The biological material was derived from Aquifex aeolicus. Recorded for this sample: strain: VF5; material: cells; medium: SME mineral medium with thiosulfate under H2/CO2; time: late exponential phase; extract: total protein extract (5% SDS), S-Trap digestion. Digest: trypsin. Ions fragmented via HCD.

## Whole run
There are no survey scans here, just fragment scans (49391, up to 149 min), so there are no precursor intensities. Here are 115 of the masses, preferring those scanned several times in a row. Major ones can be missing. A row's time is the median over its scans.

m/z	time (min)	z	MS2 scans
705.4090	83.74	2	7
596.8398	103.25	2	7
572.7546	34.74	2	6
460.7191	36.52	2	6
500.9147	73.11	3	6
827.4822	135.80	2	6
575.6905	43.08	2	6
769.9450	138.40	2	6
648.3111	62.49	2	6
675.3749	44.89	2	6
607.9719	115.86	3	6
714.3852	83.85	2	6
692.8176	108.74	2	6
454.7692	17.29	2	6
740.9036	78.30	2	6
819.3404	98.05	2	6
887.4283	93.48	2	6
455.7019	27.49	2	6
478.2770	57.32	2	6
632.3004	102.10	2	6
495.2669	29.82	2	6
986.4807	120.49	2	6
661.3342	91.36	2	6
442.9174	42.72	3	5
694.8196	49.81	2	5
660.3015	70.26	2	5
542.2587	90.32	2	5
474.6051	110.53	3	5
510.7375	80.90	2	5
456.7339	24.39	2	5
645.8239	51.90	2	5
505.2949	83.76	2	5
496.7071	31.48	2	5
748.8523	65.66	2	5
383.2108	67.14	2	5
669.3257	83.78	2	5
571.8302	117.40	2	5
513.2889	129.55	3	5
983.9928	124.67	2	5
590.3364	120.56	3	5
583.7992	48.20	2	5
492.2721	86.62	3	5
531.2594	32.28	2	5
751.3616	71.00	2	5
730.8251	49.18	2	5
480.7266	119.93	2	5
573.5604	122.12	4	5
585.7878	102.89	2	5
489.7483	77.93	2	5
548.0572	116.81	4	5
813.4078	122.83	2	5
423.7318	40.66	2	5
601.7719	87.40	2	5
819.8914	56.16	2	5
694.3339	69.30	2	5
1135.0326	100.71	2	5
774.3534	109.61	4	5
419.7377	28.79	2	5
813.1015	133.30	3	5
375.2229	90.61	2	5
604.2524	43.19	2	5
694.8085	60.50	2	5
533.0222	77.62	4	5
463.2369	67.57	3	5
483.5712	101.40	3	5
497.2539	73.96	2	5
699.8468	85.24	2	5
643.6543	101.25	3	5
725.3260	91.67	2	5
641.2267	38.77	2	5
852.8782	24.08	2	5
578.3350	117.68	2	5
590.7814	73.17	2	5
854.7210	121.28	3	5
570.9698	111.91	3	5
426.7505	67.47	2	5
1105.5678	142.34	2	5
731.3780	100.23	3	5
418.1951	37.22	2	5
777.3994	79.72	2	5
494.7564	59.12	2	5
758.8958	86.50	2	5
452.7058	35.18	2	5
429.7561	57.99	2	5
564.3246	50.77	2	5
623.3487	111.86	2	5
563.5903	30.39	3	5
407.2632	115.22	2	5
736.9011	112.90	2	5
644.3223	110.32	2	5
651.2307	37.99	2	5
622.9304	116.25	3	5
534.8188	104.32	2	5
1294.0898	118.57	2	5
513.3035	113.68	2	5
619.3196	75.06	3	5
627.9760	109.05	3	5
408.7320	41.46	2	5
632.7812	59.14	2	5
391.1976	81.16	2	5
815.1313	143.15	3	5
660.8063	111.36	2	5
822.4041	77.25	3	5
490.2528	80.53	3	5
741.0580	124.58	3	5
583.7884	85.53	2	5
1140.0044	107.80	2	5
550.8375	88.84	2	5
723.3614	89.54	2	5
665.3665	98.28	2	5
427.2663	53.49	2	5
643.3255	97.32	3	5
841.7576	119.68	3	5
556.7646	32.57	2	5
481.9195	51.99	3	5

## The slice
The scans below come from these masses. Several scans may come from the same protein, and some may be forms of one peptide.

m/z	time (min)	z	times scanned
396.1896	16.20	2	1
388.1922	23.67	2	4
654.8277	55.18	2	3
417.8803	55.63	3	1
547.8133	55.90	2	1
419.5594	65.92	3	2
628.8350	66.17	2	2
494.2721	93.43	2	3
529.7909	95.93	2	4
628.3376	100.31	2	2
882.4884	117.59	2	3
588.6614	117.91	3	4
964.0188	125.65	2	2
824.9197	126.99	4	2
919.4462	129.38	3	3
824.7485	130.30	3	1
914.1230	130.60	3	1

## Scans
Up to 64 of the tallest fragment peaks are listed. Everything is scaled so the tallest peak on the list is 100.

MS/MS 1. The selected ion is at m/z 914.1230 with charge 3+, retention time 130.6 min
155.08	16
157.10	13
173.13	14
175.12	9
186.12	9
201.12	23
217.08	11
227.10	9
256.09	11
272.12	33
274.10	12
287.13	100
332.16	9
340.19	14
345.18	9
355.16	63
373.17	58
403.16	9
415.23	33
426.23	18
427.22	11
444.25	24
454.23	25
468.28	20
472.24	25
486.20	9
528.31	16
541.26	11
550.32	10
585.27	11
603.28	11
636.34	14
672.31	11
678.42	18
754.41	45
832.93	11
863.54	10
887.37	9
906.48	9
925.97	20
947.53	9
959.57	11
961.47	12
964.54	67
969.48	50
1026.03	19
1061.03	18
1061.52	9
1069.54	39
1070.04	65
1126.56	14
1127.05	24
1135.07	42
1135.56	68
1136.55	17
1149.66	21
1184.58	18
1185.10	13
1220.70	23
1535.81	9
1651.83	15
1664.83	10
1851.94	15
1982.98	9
Leading candidate: VGDTVMSISWEDAEAGKPLPEIKPGN (confidence 99%)
Protein: Large ribosomal subunit protein uL2 (rplB, O66434)
Fragment annotation: 287.13 y3, 1135.56 y21²⁺ 13C, 964.54 y9, 1070.04 y20²⁺ 13C, 355.16 b4-H2O, 373.17 b4, 969.48 y18²⁺, 754.41 y7, 1135.07 y21²⁺, 1069.54 y20²⁺, 272.12 b3, 415.23 y4, 454.23 b5-H2O, 472.24 b5, 444.25 a5, 1127.05 y21-NH3²⁺ 13C, 201.12 internal TV, 1220.70 y12, 1149.66 y11, 925.97 y17²⁺, 468.28 internal PEIK, 1026.03 y19²⁺, 1061.03 y20-NH3²⁺, 678.42 internal PLPEIK, 155.08 internal PG, 528.31 y5, 173.13 internal TV-CO, 1126.56 y21-NH3²⁺, 340.19 internal LPE, 157.10 b2, 274.10 internal GDT, 585.27 b6-H2O, 832.93 y16²⁺, 256.09 internal GDT-H2O, 672.31 b7-H2O, 603.28 b6, 217.08 internal DT, 550.32 internal PLPEI, 1535.81 y15, 227.10 internal PE, 345.18 a4, 403.16 internal SWE, 332.16 internal TVM, 186.12 internal GK

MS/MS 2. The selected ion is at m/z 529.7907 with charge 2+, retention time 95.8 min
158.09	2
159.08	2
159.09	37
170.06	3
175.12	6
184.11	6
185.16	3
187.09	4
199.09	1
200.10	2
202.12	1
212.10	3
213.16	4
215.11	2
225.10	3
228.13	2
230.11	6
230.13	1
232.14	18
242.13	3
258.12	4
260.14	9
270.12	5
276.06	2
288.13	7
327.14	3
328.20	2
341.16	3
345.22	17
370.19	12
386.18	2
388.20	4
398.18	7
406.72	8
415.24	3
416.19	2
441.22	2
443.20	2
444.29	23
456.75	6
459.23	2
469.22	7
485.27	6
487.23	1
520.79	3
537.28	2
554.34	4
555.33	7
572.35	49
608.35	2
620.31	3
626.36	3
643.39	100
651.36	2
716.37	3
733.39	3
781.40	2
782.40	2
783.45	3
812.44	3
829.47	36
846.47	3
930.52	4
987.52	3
Leading candidate: AGTWAQVLGR (confidence 99%)
Protein: Large ribosomal subunit protein uL2 (rplB, O66434)
Fragment annotation: 643.39 y6, 572.35 y5, 159.09 imm W, 829.47 y7, 444.29 y4, 232.14 y2, 345.22 y3, 260.14 internal TW-CO, 406.72 y7-NH3²⁺, 288.13 internal TW, 469.22 b5-H2O, 555.33 y5-NH3, 398.18 b4-H2O, 485.27 y9-H2O²⁺, 230.11 b3, 175.12 y1, 456.75 y8-H2O²⁺, 270.12 internal TW-H2O, 388.20 a4, 930.52 y8, 213.16 internal VL, 258.12 internal WA, 415.24 y7²⁺, 212.10 b3-H2O, 520.79 prec-H2O²⁺, 185.16 internal VL-CO, 626.36 y6-NH3, 812.44 y7-NH3, 159.08 internal GT, 200.10 internal AQ, 215.11 y2-NH3, 328.20 y3-NH3, 158.09 y1-NH3, 416.19 b4, 386.18 internal WAQ, 459.23 a5, 228.13 internal QV, 202.12 a3, 487.23 b5, 230.13 internal WA-CO

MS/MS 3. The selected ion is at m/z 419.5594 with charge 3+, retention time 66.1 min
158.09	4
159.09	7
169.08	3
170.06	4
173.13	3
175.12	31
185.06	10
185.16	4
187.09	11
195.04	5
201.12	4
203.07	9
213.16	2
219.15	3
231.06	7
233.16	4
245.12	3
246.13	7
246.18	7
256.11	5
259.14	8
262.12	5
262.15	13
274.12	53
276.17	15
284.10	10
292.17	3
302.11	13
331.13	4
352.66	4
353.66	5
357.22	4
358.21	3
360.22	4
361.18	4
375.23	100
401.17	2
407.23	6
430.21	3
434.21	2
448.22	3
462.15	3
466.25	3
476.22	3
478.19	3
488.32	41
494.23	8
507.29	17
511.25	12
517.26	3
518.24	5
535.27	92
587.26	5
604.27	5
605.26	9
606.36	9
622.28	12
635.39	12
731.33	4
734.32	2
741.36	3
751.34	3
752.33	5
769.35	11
Leading candidate: KYSDQFIVTR (confidence 99%)
Protein: Large ribosomal subunit protein uL2 (rplB, O66434)
Fragment annotation: 375.23 y3, 488.32 y4, 175.12 y1, 276.17 y2, 635.39 y5, 622.28 b5, 769.35 b6, 185.06 internal SD-H2O, 203.07 internal SD, 494.23 b4, 259.14 y2-NH3, 604.27 b5-H2O, 752.33 b6-NH3, 201.12 internal VT, 361.18 b3-H2O, 185.16 internal IV-CO, 331.13 internal SDQ, 357.22 y3-H2O, 158.09 y1-NH3, 173.13 internal VT-CO, 358.21 y3-NH3, 292.17 b2, 478.19 internal SDQF, 751.34 b6-H2O, 213.16 internal IV

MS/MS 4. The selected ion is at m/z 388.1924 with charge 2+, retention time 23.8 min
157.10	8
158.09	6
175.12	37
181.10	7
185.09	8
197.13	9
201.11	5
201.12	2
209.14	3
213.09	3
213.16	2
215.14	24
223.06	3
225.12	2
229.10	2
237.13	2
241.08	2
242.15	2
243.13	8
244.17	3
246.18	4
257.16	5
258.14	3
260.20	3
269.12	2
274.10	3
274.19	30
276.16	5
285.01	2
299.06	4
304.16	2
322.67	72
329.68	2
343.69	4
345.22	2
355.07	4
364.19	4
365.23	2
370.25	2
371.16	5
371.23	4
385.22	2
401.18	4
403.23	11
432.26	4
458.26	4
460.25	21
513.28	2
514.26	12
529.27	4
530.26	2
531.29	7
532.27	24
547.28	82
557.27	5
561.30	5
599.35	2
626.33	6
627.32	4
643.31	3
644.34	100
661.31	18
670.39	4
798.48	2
Leading candidate: MPSGEVR (confidence 99%)
Protein: Large ribosomal subunit protein uL2 (rplB, O66434)
Fragment annotation: 644.34 y6, 547.28 y5, 322.67 y6²⁺, 175.12 y1, 274.19 y2, 460.25 y4, 403.23 y3, 185.09 internal PS, 157.10 internal PS-CO, 626.33 y6-H2O, 158.09 y1-NH3, 201.11 a2, 257.16 y2-NH3, 371.16 internal PSGE, 529.27 y5-H2O, 274.10 internal SGE, 229.10 b2, 530.26 y5-NH3, 385.22 y3-H2O

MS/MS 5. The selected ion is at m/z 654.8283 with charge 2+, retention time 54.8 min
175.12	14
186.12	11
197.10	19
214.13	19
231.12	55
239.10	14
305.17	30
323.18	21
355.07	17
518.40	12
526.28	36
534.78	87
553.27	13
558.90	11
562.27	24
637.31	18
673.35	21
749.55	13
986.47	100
Leading candidate: GKHPESPWGWK (confidence 90%)
Protein: Large ribosomal subunit protein uL2 (rplB, O66434)
Fragment annotation: 986.47 y8, 305.17 b3-H2O, 562.27 y9²⁺, 323.18 b3, 673.35 y5, 553.27 y9-H2O²⁺, 186.12 b2

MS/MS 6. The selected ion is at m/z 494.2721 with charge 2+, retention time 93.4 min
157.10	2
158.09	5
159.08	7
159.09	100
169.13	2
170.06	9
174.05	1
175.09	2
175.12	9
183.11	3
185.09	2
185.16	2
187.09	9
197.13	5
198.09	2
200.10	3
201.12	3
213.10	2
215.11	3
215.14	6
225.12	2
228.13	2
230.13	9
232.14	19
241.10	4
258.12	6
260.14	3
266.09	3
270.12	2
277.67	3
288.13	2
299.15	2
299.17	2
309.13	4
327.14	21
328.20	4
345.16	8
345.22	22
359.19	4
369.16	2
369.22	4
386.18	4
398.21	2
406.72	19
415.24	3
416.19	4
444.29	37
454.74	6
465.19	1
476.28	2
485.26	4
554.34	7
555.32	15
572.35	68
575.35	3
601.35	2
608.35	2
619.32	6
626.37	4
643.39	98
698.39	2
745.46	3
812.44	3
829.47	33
Against scan 2, this peptide measures about 71.04 Da lighter. Shared peaks include that scan's y1, y2, y3, y4, y5, y6, y7 and y7²⁺. Moved by the same mass: that scan's b3 to 159.08 (b2 here), b4 to 345.16 (b3 here), b5 to 416.19 (b4 here).
Leading candidate: GTWAQVLGR (confidence 99%)
Protein: Large ribosomal subunit protein uL2 (rplB, O66434)
Fragment annotation: 159.09 imm W, 643.39 y6, 572.35 y5, 444.29 y4, 829.47 y7, 345.22 y3, 327.14 b3-H2O, 406.72 y7-NH3²⁺, 232.14 y2, 555.32 y5-NH3, 175.12 y1, 230.13 internal WA-CO, 345.16 b3, 159.08 b2, 258.12 internal WA, 158.09 y1-NH3, 386.18 internal WAQ, 416.19 b4, 626.37 y6-NH3, 328.20 y3-NH3, 485.26 prec-H2O²⁺, 215.11 y2-NH3, 260.14 internal TW-CO, 200.10 internal AQ, 812.44 y7-NH3, 415.24 y7²⁺, 299.17 internal AQV, 270.12 internal TW-H2O, 228.13 internal QV, 288.13 internal TW

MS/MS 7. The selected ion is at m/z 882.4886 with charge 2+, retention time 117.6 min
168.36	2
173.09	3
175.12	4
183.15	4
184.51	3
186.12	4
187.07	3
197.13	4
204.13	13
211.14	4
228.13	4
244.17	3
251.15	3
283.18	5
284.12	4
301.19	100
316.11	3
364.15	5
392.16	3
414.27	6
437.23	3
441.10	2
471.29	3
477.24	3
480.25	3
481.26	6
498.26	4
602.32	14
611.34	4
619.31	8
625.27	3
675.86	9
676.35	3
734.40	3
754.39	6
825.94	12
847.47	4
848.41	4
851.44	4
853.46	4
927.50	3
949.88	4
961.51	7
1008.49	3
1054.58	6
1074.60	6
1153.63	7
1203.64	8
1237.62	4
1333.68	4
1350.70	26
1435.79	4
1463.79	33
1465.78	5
Leading candidate: IPEGTIVHNIEFIPGK (confidence 99%)
Protein: Large ribosomal subunit protein uL2 (rplB, O66434)
Fragment annotation: 301.19 y3, 1463.79 b13, 1350.70 b12, 602.32 b11²⁺, 204.13 y2, 825.94 y15²⁺, 675.86 b12²⁺, 1203.64 b11, 1153.63 y10, 961.51 b9, 1054.58 y9, 1074.60 b10, 414.27 y4, 481.26 b9²⁺, 283.18 y3-H2O, 847.47 b8, 1435.79 a13, 183.15 a2, 186.12 y2-H2O, 284.12 internal PEG, 498.26 b5, 228.13 internal NI, 611.34 b6, 211.14 b2, 1333.68 b12-NH3, 480.25 b5-H2O, 187.07 internal EG

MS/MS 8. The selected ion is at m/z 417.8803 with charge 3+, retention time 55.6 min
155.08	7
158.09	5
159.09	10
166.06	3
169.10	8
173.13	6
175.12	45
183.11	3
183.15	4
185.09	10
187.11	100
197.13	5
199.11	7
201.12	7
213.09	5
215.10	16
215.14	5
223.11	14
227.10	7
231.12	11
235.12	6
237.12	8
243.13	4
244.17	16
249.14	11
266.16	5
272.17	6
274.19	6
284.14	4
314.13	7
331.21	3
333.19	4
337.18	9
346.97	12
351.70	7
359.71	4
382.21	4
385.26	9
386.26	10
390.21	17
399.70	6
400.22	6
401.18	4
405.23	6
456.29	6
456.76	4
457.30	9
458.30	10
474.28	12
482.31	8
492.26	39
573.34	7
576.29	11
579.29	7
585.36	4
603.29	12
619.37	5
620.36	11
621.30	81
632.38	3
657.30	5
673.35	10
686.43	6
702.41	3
Leading candidate: KHPESPWGWK (confidence 99%)
Protein: Large ribosomal subunit protein uL2 (rplB, O66434)
Fragment annotation: 492.26 b4, 390.21 y3, 576.29 y4, 249.14 b2-NH3, 673.35 y5, 159.09 imm W, 337.18 y5²⁺, 579.29 b5, 266.16 b2, 333.19 y2

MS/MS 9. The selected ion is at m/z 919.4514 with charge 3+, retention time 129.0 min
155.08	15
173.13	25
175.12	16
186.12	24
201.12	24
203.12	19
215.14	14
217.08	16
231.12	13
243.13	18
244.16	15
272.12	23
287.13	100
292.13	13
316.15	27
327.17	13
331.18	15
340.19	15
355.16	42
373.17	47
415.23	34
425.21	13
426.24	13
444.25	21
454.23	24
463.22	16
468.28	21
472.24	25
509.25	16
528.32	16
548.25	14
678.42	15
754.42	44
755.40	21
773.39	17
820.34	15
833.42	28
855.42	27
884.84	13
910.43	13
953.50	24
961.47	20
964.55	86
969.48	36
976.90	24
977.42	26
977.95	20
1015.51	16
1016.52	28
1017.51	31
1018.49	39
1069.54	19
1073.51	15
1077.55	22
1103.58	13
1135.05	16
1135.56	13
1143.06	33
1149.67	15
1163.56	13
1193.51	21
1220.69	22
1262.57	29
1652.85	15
Against scan 1, this peptide measures about 15.99 Da heavier. Recurring here: that scan's y4, y5, y7, y9, y11, y12, y18²⁺ and y20²⁺. Shifted by that mass, divided by the ion's charge: scan 1's y21²⁺ to 1143.06.
Leading candidate: VGDTVM[Oxidation]SISWEDAEAGKPLPEIKPGN (confidence 90%)
Protein: Large ribosomal subunit protein uL2 (rplB, O66434)
Fragment annotation: 287.13 y3, 964.55 y9, 373.17 b4, 754.42 y7, 355.16 b4-H2O, 969.48 y18²⁺, 415.23 y4, 1143.06 y21²⁺, 1017.51 y19-NH3²⁺, 316.15 internal DTV, 472.24 b5, 454.23 b5-H2O, 272.12 b3, 1220.69 y12, 444.25 a5, 468.28 internal PEIK, 1069.54 y20²⁺, 528.32 y5, 1149.67 y11, 678.42 internal PLPEIK, 340.19 internal LPE

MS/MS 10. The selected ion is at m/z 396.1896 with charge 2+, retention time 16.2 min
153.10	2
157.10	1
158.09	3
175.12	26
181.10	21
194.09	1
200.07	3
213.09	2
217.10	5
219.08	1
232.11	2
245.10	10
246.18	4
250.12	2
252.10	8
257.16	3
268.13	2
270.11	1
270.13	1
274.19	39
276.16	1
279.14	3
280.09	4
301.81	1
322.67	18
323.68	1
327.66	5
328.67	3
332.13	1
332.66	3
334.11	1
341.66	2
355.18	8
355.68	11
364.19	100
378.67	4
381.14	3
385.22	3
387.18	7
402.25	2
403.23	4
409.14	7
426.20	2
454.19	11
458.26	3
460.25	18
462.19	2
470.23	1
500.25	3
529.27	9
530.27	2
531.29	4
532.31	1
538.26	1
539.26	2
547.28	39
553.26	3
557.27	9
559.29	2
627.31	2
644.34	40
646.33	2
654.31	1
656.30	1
Compared with scan 4, this peptide measures about 15.99 Da heavier. The peaks in common include scan 4's y1, y2, y3, y4, y5, y6 and y6²⁺. Moved by the same mass: scan 4's b2 to 245.10.
Leading candidate: M[Oxidation]PSGEVR (confidence 99%)
Protein: Large ribosomal subunit protein uL2 (rplB, O66434)
Fragment annotation: 364.19 prec-CH4SO²⁺, 644.34 y6, 274.19 y2, 547.28 y5, 175.12 y1, 181.10 b2-CH4SO, 322.67 y6²⁺, 460.25 y4, 454.19 b5-CH4SO, 245.10 b2, 529.27 y5-H2O, 387.18 prec-H2O²⁺, 217.10 a2, 403.23 y3, 158.09 y1-NH3, 385.22 y3-H2O, 553.26 b6-CH4SO, 257.16 y2-NH3, 268.13 b3-CH4SO, 627.31 y6-NH3, 332.13 b3

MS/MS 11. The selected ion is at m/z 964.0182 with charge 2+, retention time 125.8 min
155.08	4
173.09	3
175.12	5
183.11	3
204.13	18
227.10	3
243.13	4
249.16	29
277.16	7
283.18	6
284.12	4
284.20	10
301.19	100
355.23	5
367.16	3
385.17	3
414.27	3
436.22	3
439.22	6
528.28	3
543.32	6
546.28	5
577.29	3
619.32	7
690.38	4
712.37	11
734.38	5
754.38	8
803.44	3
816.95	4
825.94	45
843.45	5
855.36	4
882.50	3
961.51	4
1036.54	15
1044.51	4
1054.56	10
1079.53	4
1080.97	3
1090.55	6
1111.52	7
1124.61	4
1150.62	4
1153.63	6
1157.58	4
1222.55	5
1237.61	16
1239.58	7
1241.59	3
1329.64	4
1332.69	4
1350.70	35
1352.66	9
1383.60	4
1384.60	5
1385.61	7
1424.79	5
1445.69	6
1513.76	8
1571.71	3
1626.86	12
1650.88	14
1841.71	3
Compared with scan 7, the neutral mass is about 163.06 Da heavier. Recurring here: scan 7's y2, y3, y4, y9, y10 and y15²⁺. Shifted by that mass: that scan's b12 to 1513.76 (b13 here), b13 to 1626.86 (b14 here).
Leading candidate: YIPEGTIVHNIEFIPGK (confidence 99%)
Protein: Large ribosomal subunit protein uL2 (rplB, O66434)
Fragment annotation: 301.19 y3, 825.94 y15²⁺, 249.16 a2, 204.13 y2, 1650.88 y15, 1626.86 b14, 1054.56 y9, 1513.76 b13, 277.16 b2, 1153.63 y10, 283.18 y3-H2O, 1424.79 y13, 284.12 internal PEG, 155.08 internal PG, 243.13 internal IE, 816.95 y15-H2O²⁺, 690.38 y6, 227.10 internal PE, 414.27 y4, 385.17 internal PEGT
Likely interfering peptide: VSGGYLLQDEDTVLYEK [z=2] - 439.22 y3, 577.29 b6, 1111.52 y9, 1352.66 y11

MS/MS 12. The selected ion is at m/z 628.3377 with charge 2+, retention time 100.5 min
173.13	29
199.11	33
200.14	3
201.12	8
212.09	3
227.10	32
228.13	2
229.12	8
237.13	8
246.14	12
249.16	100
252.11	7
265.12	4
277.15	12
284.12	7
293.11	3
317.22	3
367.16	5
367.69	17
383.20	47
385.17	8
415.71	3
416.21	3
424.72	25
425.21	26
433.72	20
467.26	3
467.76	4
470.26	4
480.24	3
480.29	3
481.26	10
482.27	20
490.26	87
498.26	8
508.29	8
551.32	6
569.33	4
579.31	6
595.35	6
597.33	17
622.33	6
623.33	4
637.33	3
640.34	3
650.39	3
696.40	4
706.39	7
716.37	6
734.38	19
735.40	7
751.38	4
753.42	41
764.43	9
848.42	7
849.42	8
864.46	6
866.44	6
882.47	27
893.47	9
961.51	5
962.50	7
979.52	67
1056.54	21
Relative to scan 11, the neutral mass is about 671.36 Da lighter. Recurring here: scan 11's b2. Moved by the same mass, divided by the ion's charge: scan 11's y9 to 383.20 (y3 here), y10 to 482.27 (y4 here), y13 to 753.42 (y7 here), y15 to 979.52 (y9 here), y15²⁺ to 490.26 (y9²⁺ here).
Leading candidate: YIPEGTIVHNI (confidence 99%)
Protein: Large ribosomal subunit protein uL2 (rplB, O66434)
Fragment annotation: 249.16 a2, 490.26 y9²⁺, 979.52 y9, 383.20 y3, 753.42 y7, 199.11 internal PE-CO, 227.10 internal PE, 882.47 y8, 482.27 y4, 597.33 internal PEGTIV, 246.14 y2, 277.15 b2, 481.26 y9-H2O²⁺, 229.12 y2-NH3, 498.26 internal PEGTI, 237.13 internal VH, 385.17 internal PEGT, 284.12 internal PEG, 252.11 internal HN, 962.50 y9-NH3, 864.46 y8-H2O, 595.35 y5, 961.51 y9-H2O, 696.40 y6, 228.13 y2-H2O

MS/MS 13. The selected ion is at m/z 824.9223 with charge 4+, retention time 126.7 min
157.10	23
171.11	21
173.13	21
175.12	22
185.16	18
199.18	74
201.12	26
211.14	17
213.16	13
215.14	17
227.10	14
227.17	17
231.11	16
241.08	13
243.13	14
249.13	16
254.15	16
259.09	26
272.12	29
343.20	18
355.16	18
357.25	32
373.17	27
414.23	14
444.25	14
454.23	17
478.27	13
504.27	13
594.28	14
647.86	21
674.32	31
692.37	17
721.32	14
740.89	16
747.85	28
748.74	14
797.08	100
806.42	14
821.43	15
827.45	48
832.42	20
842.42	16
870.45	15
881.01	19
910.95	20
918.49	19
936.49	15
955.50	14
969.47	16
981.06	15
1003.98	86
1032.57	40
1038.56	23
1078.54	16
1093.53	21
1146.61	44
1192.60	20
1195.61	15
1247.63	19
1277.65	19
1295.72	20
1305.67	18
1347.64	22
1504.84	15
Relative to scan 9, this peptide measures about 540.33 Da heavier. Shared peaks include that scan's b3 and b4. Shifted by that mass: that scan's y3 to 827.45 (y8 here), y9 to 1504.84 (y14 here).
Leading candidate: VGDTVM[Oxidation]SISWEDAEAGKPLPEIKPGNAMPLK (confidence 90%)
Protein: Large ribosomal subunit protein uL2 (rplB, O66434)
Fragment annotation: 827.45 y8, 357.25 y3, 272.12 b3, 373.17 b4, 1038.56 y20²⁺, 157.10 b2, 647.86 y12²⁺, 881.01 y17²⁺, 355.16 b4-H2O, 454.23 b5-H2O, 981.06 y19²⁺, 1504.84 y14, 414.23 y8²⁺, 478.27 y9²⁺

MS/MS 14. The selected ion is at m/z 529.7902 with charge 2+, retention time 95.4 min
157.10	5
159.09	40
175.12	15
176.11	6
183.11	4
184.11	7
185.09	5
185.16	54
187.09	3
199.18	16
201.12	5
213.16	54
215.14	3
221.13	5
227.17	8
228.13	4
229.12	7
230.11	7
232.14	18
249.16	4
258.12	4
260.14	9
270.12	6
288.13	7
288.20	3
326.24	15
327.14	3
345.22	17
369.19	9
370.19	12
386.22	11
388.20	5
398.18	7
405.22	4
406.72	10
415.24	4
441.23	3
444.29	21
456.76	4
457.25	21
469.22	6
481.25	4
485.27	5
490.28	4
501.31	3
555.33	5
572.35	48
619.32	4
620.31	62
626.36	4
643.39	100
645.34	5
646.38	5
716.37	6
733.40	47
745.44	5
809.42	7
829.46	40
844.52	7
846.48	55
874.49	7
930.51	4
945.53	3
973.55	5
The same precursor as scan 2 and at about the same time. The peaks in common include that scan's y2, y3, y4, y5, y6, y7, y7²⁺ and y8.
Leading candidate: AGTWAQVLGR (confidence 99%)
Protein: Large ribosomal subunit protein uL2 (rplB, O66434)
Fragment annotation: 643.39 y6, 185.16 internal VL-CO, 213.16 internal VL, 572.35 y5, 829.46 y7, 159.09 imm W, 444.29 y4, 457.25 y8-NH3²⁺, 232.14 y2, 345.22 y3, 175.12 y1, 406.72 y7-NH3²⁺, 260.14 internal TW-CO, 288.13 internal TW, 809.42 b8-H2O, 230.11 b3, 469.22 b5-H2O, 270.12 internal TW-H2O, 485.27 y9-H2O²⁺, 555.33 y5-NH3, 456.76 y8-H2O²⁺, 228.13 internal QV, 258.12 internal WA, 415.24 y7²⁺, 930.51 y8, 626.36 y6-NH3

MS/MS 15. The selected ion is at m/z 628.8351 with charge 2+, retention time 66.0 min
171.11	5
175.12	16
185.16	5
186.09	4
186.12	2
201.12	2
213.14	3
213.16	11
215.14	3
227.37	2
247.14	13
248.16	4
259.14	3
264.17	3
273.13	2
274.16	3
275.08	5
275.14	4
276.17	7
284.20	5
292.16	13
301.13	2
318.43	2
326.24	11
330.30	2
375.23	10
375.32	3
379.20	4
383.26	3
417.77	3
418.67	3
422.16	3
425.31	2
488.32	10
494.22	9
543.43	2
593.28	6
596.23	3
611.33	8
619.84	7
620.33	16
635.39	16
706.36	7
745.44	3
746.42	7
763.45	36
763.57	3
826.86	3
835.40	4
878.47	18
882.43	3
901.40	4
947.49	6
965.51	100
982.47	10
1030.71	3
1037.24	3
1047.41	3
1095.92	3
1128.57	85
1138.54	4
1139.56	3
Same neutral mass as scan 3, in a different charge state and at about the same time. Shared peaks include that scan's b2, b4, y1, y2, y3, y4 and y5.
Leading candidate: KYSDQFIVTR (confidence 99%)
Protein: Large ribosomal subunit protein uL2 (rplB, O66434)
Fragment annotation: 965.51 y8, 1128.57 y9, 763.45 y6, 878.47 y7, 620.33 prec-NH3²⁺, 635.39 y5, 175.12 y1, 292.16 b2, 213.16 internal IV, 375.23 y3, 488.32 y4, 494.22 b4, 746.42 y6-NH3, 276.17 y2, 619.84 prec-H2O²⁺, 947.49 y8-H2O, 185.16 internal IV-CO, 379.20 b3, 275.14 b2-NH3, 745.44 y6-H2O, 259.14 y2-NH3, 264.17 a2, 882.43 b7, 274.16 b2-H2O, 201.12 internal VT

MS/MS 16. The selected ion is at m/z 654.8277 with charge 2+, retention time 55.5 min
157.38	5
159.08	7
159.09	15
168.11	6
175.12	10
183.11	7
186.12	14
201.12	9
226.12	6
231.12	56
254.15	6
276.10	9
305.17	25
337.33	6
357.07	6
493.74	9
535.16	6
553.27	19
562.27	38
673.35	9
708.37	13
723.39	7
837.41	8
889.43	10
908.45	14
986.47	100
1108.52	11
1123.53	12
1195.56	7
Same precursor as scan 5. The peaks in common include scan 5's b2, y5, y8 and y9²⁺.
Leading candidate: GKHPESPWGWK (confidence 90%)
Protein: Large ribosomal subunit protein uL2 (rplB, O66434)
Fragment annotation: 986.47 y8, 562.27 y9²⁺, 305.17 b3-H2O, 553.27 y9-H2O²⁺, 159.09 imm W, 186.12 b2, 1123.53 y9, 889.43 y7, 493.74 y8²⁺, 673.35 y5, 168.11 b2-H2O

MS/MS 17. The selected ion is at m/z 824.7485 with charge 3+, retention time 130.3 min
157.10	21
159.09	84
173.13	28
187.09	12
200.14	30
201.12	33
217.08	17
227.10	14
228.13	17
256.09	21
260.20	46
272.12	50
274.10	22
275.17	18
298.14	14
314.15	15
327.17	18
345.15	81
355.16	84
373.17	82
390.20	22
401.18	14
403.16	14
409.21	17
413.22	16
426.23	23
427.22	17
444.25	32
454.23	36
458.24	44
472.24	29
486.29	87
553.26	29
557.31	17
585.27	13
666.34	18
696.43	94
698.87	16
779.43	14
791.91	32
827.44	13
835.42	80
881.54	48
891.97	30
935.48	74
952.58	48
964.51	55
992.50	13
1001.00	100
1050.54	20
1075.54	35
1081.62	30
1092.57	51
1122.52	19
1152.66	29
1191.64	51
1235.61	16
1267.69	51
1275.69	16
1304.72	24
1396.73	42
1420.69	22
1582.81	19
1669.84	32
Compared with scan 1, the neutral mass is about 268.12 Da lighter. Recurring here: scan 1's b2, b3, b4 and b5. Shifted by that mass: that scan's y5 to 260.20 (y2 here), y7 to 486.29 (y4 here), y9 to 696.43 (y6 here), y11 to 881.54 (y8 here), y12 to 952.58 (y9 here).
Leading candidate: VGDTVMSISWEDAEAGKPLPEIK (confidence 99%)
Protein: Large ribosomal subunit protein uL2 (rplB, O66434)
Fragment annotation: 1001.00 y18²⁺, 696.43 y6, 486.29 y4, 355.16 b4-H2O, 159.09 imm W, 373.17 b4, 835.42 y15²⁺, 935.48 y17²⁺, 1267.69 y12, 272.12 b3, 881.54 y8, 952.58 y9, 260.20 y2, 1396.73 y13, 454.23 b5-H2O, 201.12 internal TV, 791.91 y14²⁺, 444.25 a5, 1669.84 y15, 1081.62 y10, 891.97 y16²⁺, 472.24 b5, 1152.66 y11, 173.13 internal TV-CO, 274.10 internal GDT, 256.09 internal GDT-H2O, 157.10 b2, 1050.54 y19²⁺, 1582.81 y14, 217.08 internal DT, 698.87 y13²⁺, 403.16 internal SWE, 227.10 internal PE, 585.27 b6-H2O, 992.50 y18-NH3²⁺

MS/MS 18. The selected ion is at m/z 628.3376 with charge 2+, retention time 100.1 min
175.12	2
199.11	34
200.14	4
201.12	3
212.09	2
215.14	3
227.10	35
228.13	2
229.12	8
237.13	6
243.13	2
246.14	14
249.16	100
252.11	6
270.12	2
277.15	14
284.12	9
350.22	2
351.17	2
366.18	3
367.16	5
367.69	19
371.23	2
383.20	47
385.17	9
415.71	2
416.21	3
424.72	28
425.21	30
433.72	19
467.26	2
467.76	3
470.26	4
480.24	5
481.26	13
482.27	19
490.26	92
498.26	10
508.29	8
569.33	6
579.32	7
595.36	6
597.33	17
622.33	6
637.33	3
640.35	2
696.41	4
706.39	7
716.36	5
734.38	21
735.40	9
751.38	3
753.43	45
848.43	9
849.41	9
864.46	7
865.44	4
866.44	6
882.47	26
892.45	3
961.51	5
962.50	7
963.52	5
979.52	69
Same precursor as scan 12 and at about the same time. Shared peaks include scan 12's y3, y4, y5, y6, y7, y8, y9 and y9²⁺.
Leading candidate: YIPEGTIVHNI (confidence 99%)
Protein: Large ribosomal subunit protein uL2 (rplB, O66434)
Fragment annotation: 249.16 a2, 490.26 y9²⁺, 979.52 y9, 383.20 y3, 753.43 y7, 227.10 internal PE, 199.11 internal PE-CO, 882.47 y8, 482.27 y4, 597.33 internal PEGTIV, 277.15 b2, 246.14 y2, 481.26 y9-H2O²⁺, 498.26 internal PEGTI, 284.12 internal PEG, 385.17 internal PEGT, 229.12 y2-NH3, 962.50 y9-NH3, 864.46 y8-H2O, 237.13 internal VH, 252.11 internal HN, 595.36 y5, 961.51 y9-H2O, 696.41 y6, 865.44 y8-NH3, 366.18 y3-NH3, 215.14 internal TI, 371.23 internal GTIV, 228.13 y2-H2O, 350.22 internal IVH

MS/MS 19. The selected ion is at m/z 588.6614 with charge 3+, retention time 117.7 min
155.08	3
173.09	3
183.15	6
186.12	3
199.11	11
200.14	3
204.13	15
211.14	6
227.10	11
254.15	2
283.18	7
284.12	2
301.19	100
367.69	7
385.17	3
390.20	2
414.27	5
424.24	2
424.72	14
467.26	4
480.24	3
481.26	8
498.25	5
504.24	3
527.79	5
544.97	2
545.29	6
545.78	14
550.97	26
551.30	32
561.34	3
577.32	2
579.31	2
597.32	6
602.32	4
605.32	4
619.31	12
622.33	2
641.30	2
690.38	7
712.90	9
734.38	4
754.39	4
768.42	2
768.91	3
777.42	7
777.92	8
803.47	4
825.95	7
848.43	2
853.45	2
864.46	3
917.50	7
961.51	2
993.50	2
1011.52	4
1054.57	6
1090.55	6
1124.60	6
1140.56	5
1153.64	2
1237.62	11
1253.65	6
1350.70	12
The same neutral mass as scan 7, at another charge and at about the same time. Recurring here: scan 7's b11²⁺, b12, y2, y3, y4, y9, y10 and y15²⁺.
Leading candidate: IPEGTIVHNIEFIPGK (confidence 99%)
Protein: Large ribosomal subunit protein uL2 (rplB, O66434)
Fragment annotation: 301.19 y3, 551.30 y15³⁺ 13C, 550.97 y15³⁺, 204.13 y2, 1350.70 b12, 227.10 internal PE, 199.11 internal PE-CO, 712.90 y13²⁺, 481.26 b9²⁺, 777.92 y14²⁺ 13C, 825.95 y15²⁺, 917.50 y8, 777.42 y14²⁺, 283.18 y3-H2O, 690.38 y6, 597.32 internal PEGTIV, 1054.57 y9, 211.14 b2, 183.15 a2, 527.79 y9²⁺, 498.25 b5, 414.27 y4, 803.47 y7, 602.32 b11²⁺, 504.24 internal NIEF, 385.17 internal PEGT, 768.91 y14-H2O²⁺ 13C, 480.24 b5-H2O, 186.12 y2-H2O, 561.34 y5, 155.08 internal PG, 768.42 y14-H2O²⁺, 284.12 internal PEG, 1153.64 y10, 961.51 b9, 577.32 y10²⁺, 424.24 b8²⁺, 390.20 internal IEF

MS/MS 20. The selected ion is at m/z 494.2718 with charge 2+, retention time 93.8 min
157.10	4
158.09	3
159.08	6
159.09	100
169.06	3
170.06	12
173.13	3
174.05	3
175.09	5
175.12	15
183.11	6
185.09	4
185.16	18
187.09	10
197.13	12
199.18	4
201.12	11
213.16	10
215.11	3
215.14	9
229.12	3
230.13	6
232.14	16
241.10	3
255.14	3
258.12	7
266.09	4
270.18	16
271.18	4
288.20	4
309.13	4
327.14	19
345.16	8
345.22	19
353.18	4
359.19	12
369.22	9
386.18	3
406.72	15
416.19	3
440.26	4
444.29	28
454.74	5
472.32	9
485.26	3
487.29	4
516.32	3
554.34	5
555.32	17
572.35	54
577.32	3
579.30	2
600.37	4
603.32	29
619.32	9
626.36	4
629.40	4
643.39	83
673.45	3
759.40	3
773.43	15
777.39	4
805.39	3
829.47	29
Same precursor as scan 6 and at about the same time. Recurring here: that scan's b4, y1, y2, y3, y4, y5, y6 and y7.
Leading candidate: GTWAQVLGR (confidence 99%)
Protein: Large ribosomal subunit protein uL2 (rplB, O66434)
Fragment annotation: 159.09 imm W, 643.39 y6, 572.35 y5, 829.47 y7, 444.29 y4, 327.14 b3-H2O, 345.22 y3, 185.16 internal VL-CO, 555.32 y5-NH3, 270.18 internal VLG, 232.14 y2, 406.72 y7-NH3²⁺, 175.12 y1, 213.16 internal VL, 345.16 b3, 258.12 internal WA, 230.13 internal WA-CO, 159.08 b2, 626.36 y6-NH3, 215.11 y2-NH3, 158.09 y1-NH3, 386.18 internal WAQ, 485.26 prec-H2O²⁺, 416.19 b4

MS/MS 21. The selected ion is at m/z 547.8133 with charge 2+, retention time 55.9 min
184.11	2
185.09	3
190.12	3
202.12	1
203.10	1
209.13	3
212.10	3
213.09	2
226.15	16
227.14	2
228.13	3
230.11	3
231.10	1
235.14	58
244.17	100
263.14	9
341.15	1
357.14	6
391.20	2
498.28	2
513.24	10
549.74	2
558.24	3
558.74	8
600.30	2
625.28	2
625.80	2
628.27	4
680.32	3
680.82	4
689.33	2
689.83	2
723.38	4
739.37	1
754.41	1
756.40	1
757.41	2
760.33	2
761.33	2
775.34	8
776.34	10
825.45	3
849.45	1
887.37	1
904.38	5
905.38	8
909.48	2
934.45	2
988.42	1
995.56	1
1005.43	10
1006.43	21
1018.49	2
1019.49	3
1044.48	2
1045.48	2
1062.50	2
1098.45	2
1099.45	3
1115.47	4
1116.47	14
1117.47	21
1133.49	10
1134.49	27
Leading candidate: VGLAEHELVK (confidence 90%)
Protein: Large ribosomal subunit protein uL2 (rplB, O66434)
Fragment annotation: 825.45 y7, 498.28 y9²⁺, 995.56 y9, 754.41 y6, 849.45 b8

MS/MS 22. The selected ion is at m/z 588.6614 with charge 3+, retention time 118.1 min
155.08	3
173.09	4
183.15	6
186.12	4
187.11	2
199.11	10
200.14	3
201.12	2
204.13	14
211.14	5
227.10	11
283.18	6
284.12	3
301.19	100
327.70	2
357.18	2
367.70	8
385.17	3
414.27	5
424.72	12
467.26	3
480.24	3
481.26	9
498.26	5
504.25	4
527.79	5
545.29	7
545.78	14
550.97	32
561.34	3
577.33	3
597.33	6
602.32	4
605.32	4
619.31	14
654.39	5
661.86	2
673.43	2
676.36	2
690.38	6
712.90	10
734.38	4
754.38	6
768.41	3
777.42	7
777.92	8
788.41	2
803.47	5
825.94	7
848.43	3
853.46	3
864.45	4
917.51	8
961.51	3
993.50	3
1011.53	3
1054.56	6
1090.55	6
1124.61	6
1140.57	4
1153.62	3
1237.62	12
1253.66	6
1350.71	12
Same precursor as scan 19 and at about the same time. Recurring here: scan 19's y8, y9, y9²⁺, y10²⁺, y13²⁺, y14²⁺, y15²⁺ and y15³⁺.
Leading candidate: IPEGTIVHNIEFIPGK (confidence 99%)
Protein: Large ribosomal subunit protein uL2 (rplB, O66434)
Fragment annotation: 301.19 y3, 550.97 y15³⁺, 204.13 y2, 1350.71 b12, 227.10 internal PE, 199.11 internal PE-CO, 712.90 y13²⁺, 481.26 b9²⁺, 917.51 y8, 777.92 y14²⁺ 13C, 777.42 y14²⁺, 825.94 y15²⁺, 690.38 y6, 283.18 y3-H2O, 1054.56 y9, 597.33 internal PEGTIV, 183.15 a2, 211.14 b2, 527.79 y9²⁺, 803.47 y7, 498.26 b5, 414.27 y4, 602.32 b11²⁺, 186.12 y2-H2O, 504.25 internal NIEF, 561.34 y5, 385.17 internal PEGT, 155.08 internal PG, 961.51 b9, 577.33 y10²⁺, 480.24 b5-H2O, 284.12 internal PEG, 768.41 y14-H2O²⁺, 187.11 y2-NH3, 357.18 internal NIE

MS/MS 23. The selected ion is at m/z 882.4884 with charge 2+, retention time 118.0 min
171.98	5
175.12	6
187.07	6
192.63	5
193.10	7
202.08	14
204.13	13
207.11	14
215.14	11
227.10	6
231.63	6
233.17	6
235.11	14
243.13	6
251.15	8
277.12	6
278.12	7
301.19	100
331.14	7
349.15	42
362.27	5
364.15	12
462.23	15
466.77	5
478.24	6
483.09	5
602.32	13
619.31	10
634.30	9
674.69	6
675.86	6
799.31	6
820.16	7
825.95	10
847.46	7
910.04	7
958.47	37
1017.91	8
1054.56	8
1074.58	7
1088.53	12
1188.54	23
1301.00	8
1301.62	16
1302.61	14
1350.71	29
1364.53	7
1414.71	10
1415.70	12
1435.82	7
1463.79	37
Same neutral mass as scan 19, at another charge and at about the same time. The peaks in common include that scan's b11²⁺, b12, y2, y3, y9 and y15²⁺.
Leading candidate: IPEGTIVHNIEFIPGK (confidence 99%)
Protein: Large ribosomal subunit protein uL2 (rplB, O66434)
Fragment annotation: 301.19 y3, 1463.79 b13, 1350.71 b12, 602.32 b11²⁺, 204.13 y2, 825.95 y15²⁺, 1054.56 y9, 847.46 b8, 1074.58 b10, 675.86 b12²⁺

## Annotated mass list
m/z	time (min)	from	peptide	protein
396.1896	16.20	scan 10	M[Oxidation]PSGEVR	rplB
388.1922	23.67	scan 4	MPSGEVR	rplB
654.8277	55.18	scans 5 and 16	GKHPESPWGWK	rplB
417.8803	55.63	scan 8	KHPESPWGWK	rplB
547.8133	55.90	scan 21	VGLAEHELVK	rplB
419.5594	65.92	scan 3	KYSDQFIVTR	rplB
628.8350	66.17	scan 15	KYSDQFIVTR	rplB
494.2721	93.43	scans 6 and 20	GTWAQVLGR	rplB
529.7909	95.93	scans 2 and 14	AGTWAQVLGR	rplB
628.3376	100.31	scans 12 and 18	YIPEGTIVHNI	rplB
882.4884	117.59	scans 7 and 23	IPEGTIVHNIEFIPGK	rplB
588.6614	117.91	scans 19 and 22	IPEGTIVHNIEFIPGK	rplB
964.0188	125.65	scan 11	YIPEGTIVHNIEFIPGK	rplB
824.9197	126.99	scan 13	VGDTVM[Oxidation]SISWEDAEAGKPLPEIKPGNAMPLK	rplB
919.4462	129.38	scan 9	VGDTVM[Oxidation]SISWEDAEAGKPLPEIKPGN	rplB
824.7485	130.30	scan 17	VGDTVMSISWEDAEAGKPLPEIK	rplB
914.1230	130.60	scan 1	VGDTVMSISWEDAEAGKPLPEIKPGN	rplB

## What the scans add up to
- Scans 1, 2, 3, 4, 5, 6, 7, 8, 9, 10, 11, 12, 13, 14, 15, 16, 17, 18, 19, 20, 21, 22 and 23: 13 peptides of Large ribosomal subunit protein uL2 (rplB, O66434). These scans cover residues 128-175, 183-192, 203-209, 222-231, 268-278 and 289-298 of its 304 residues.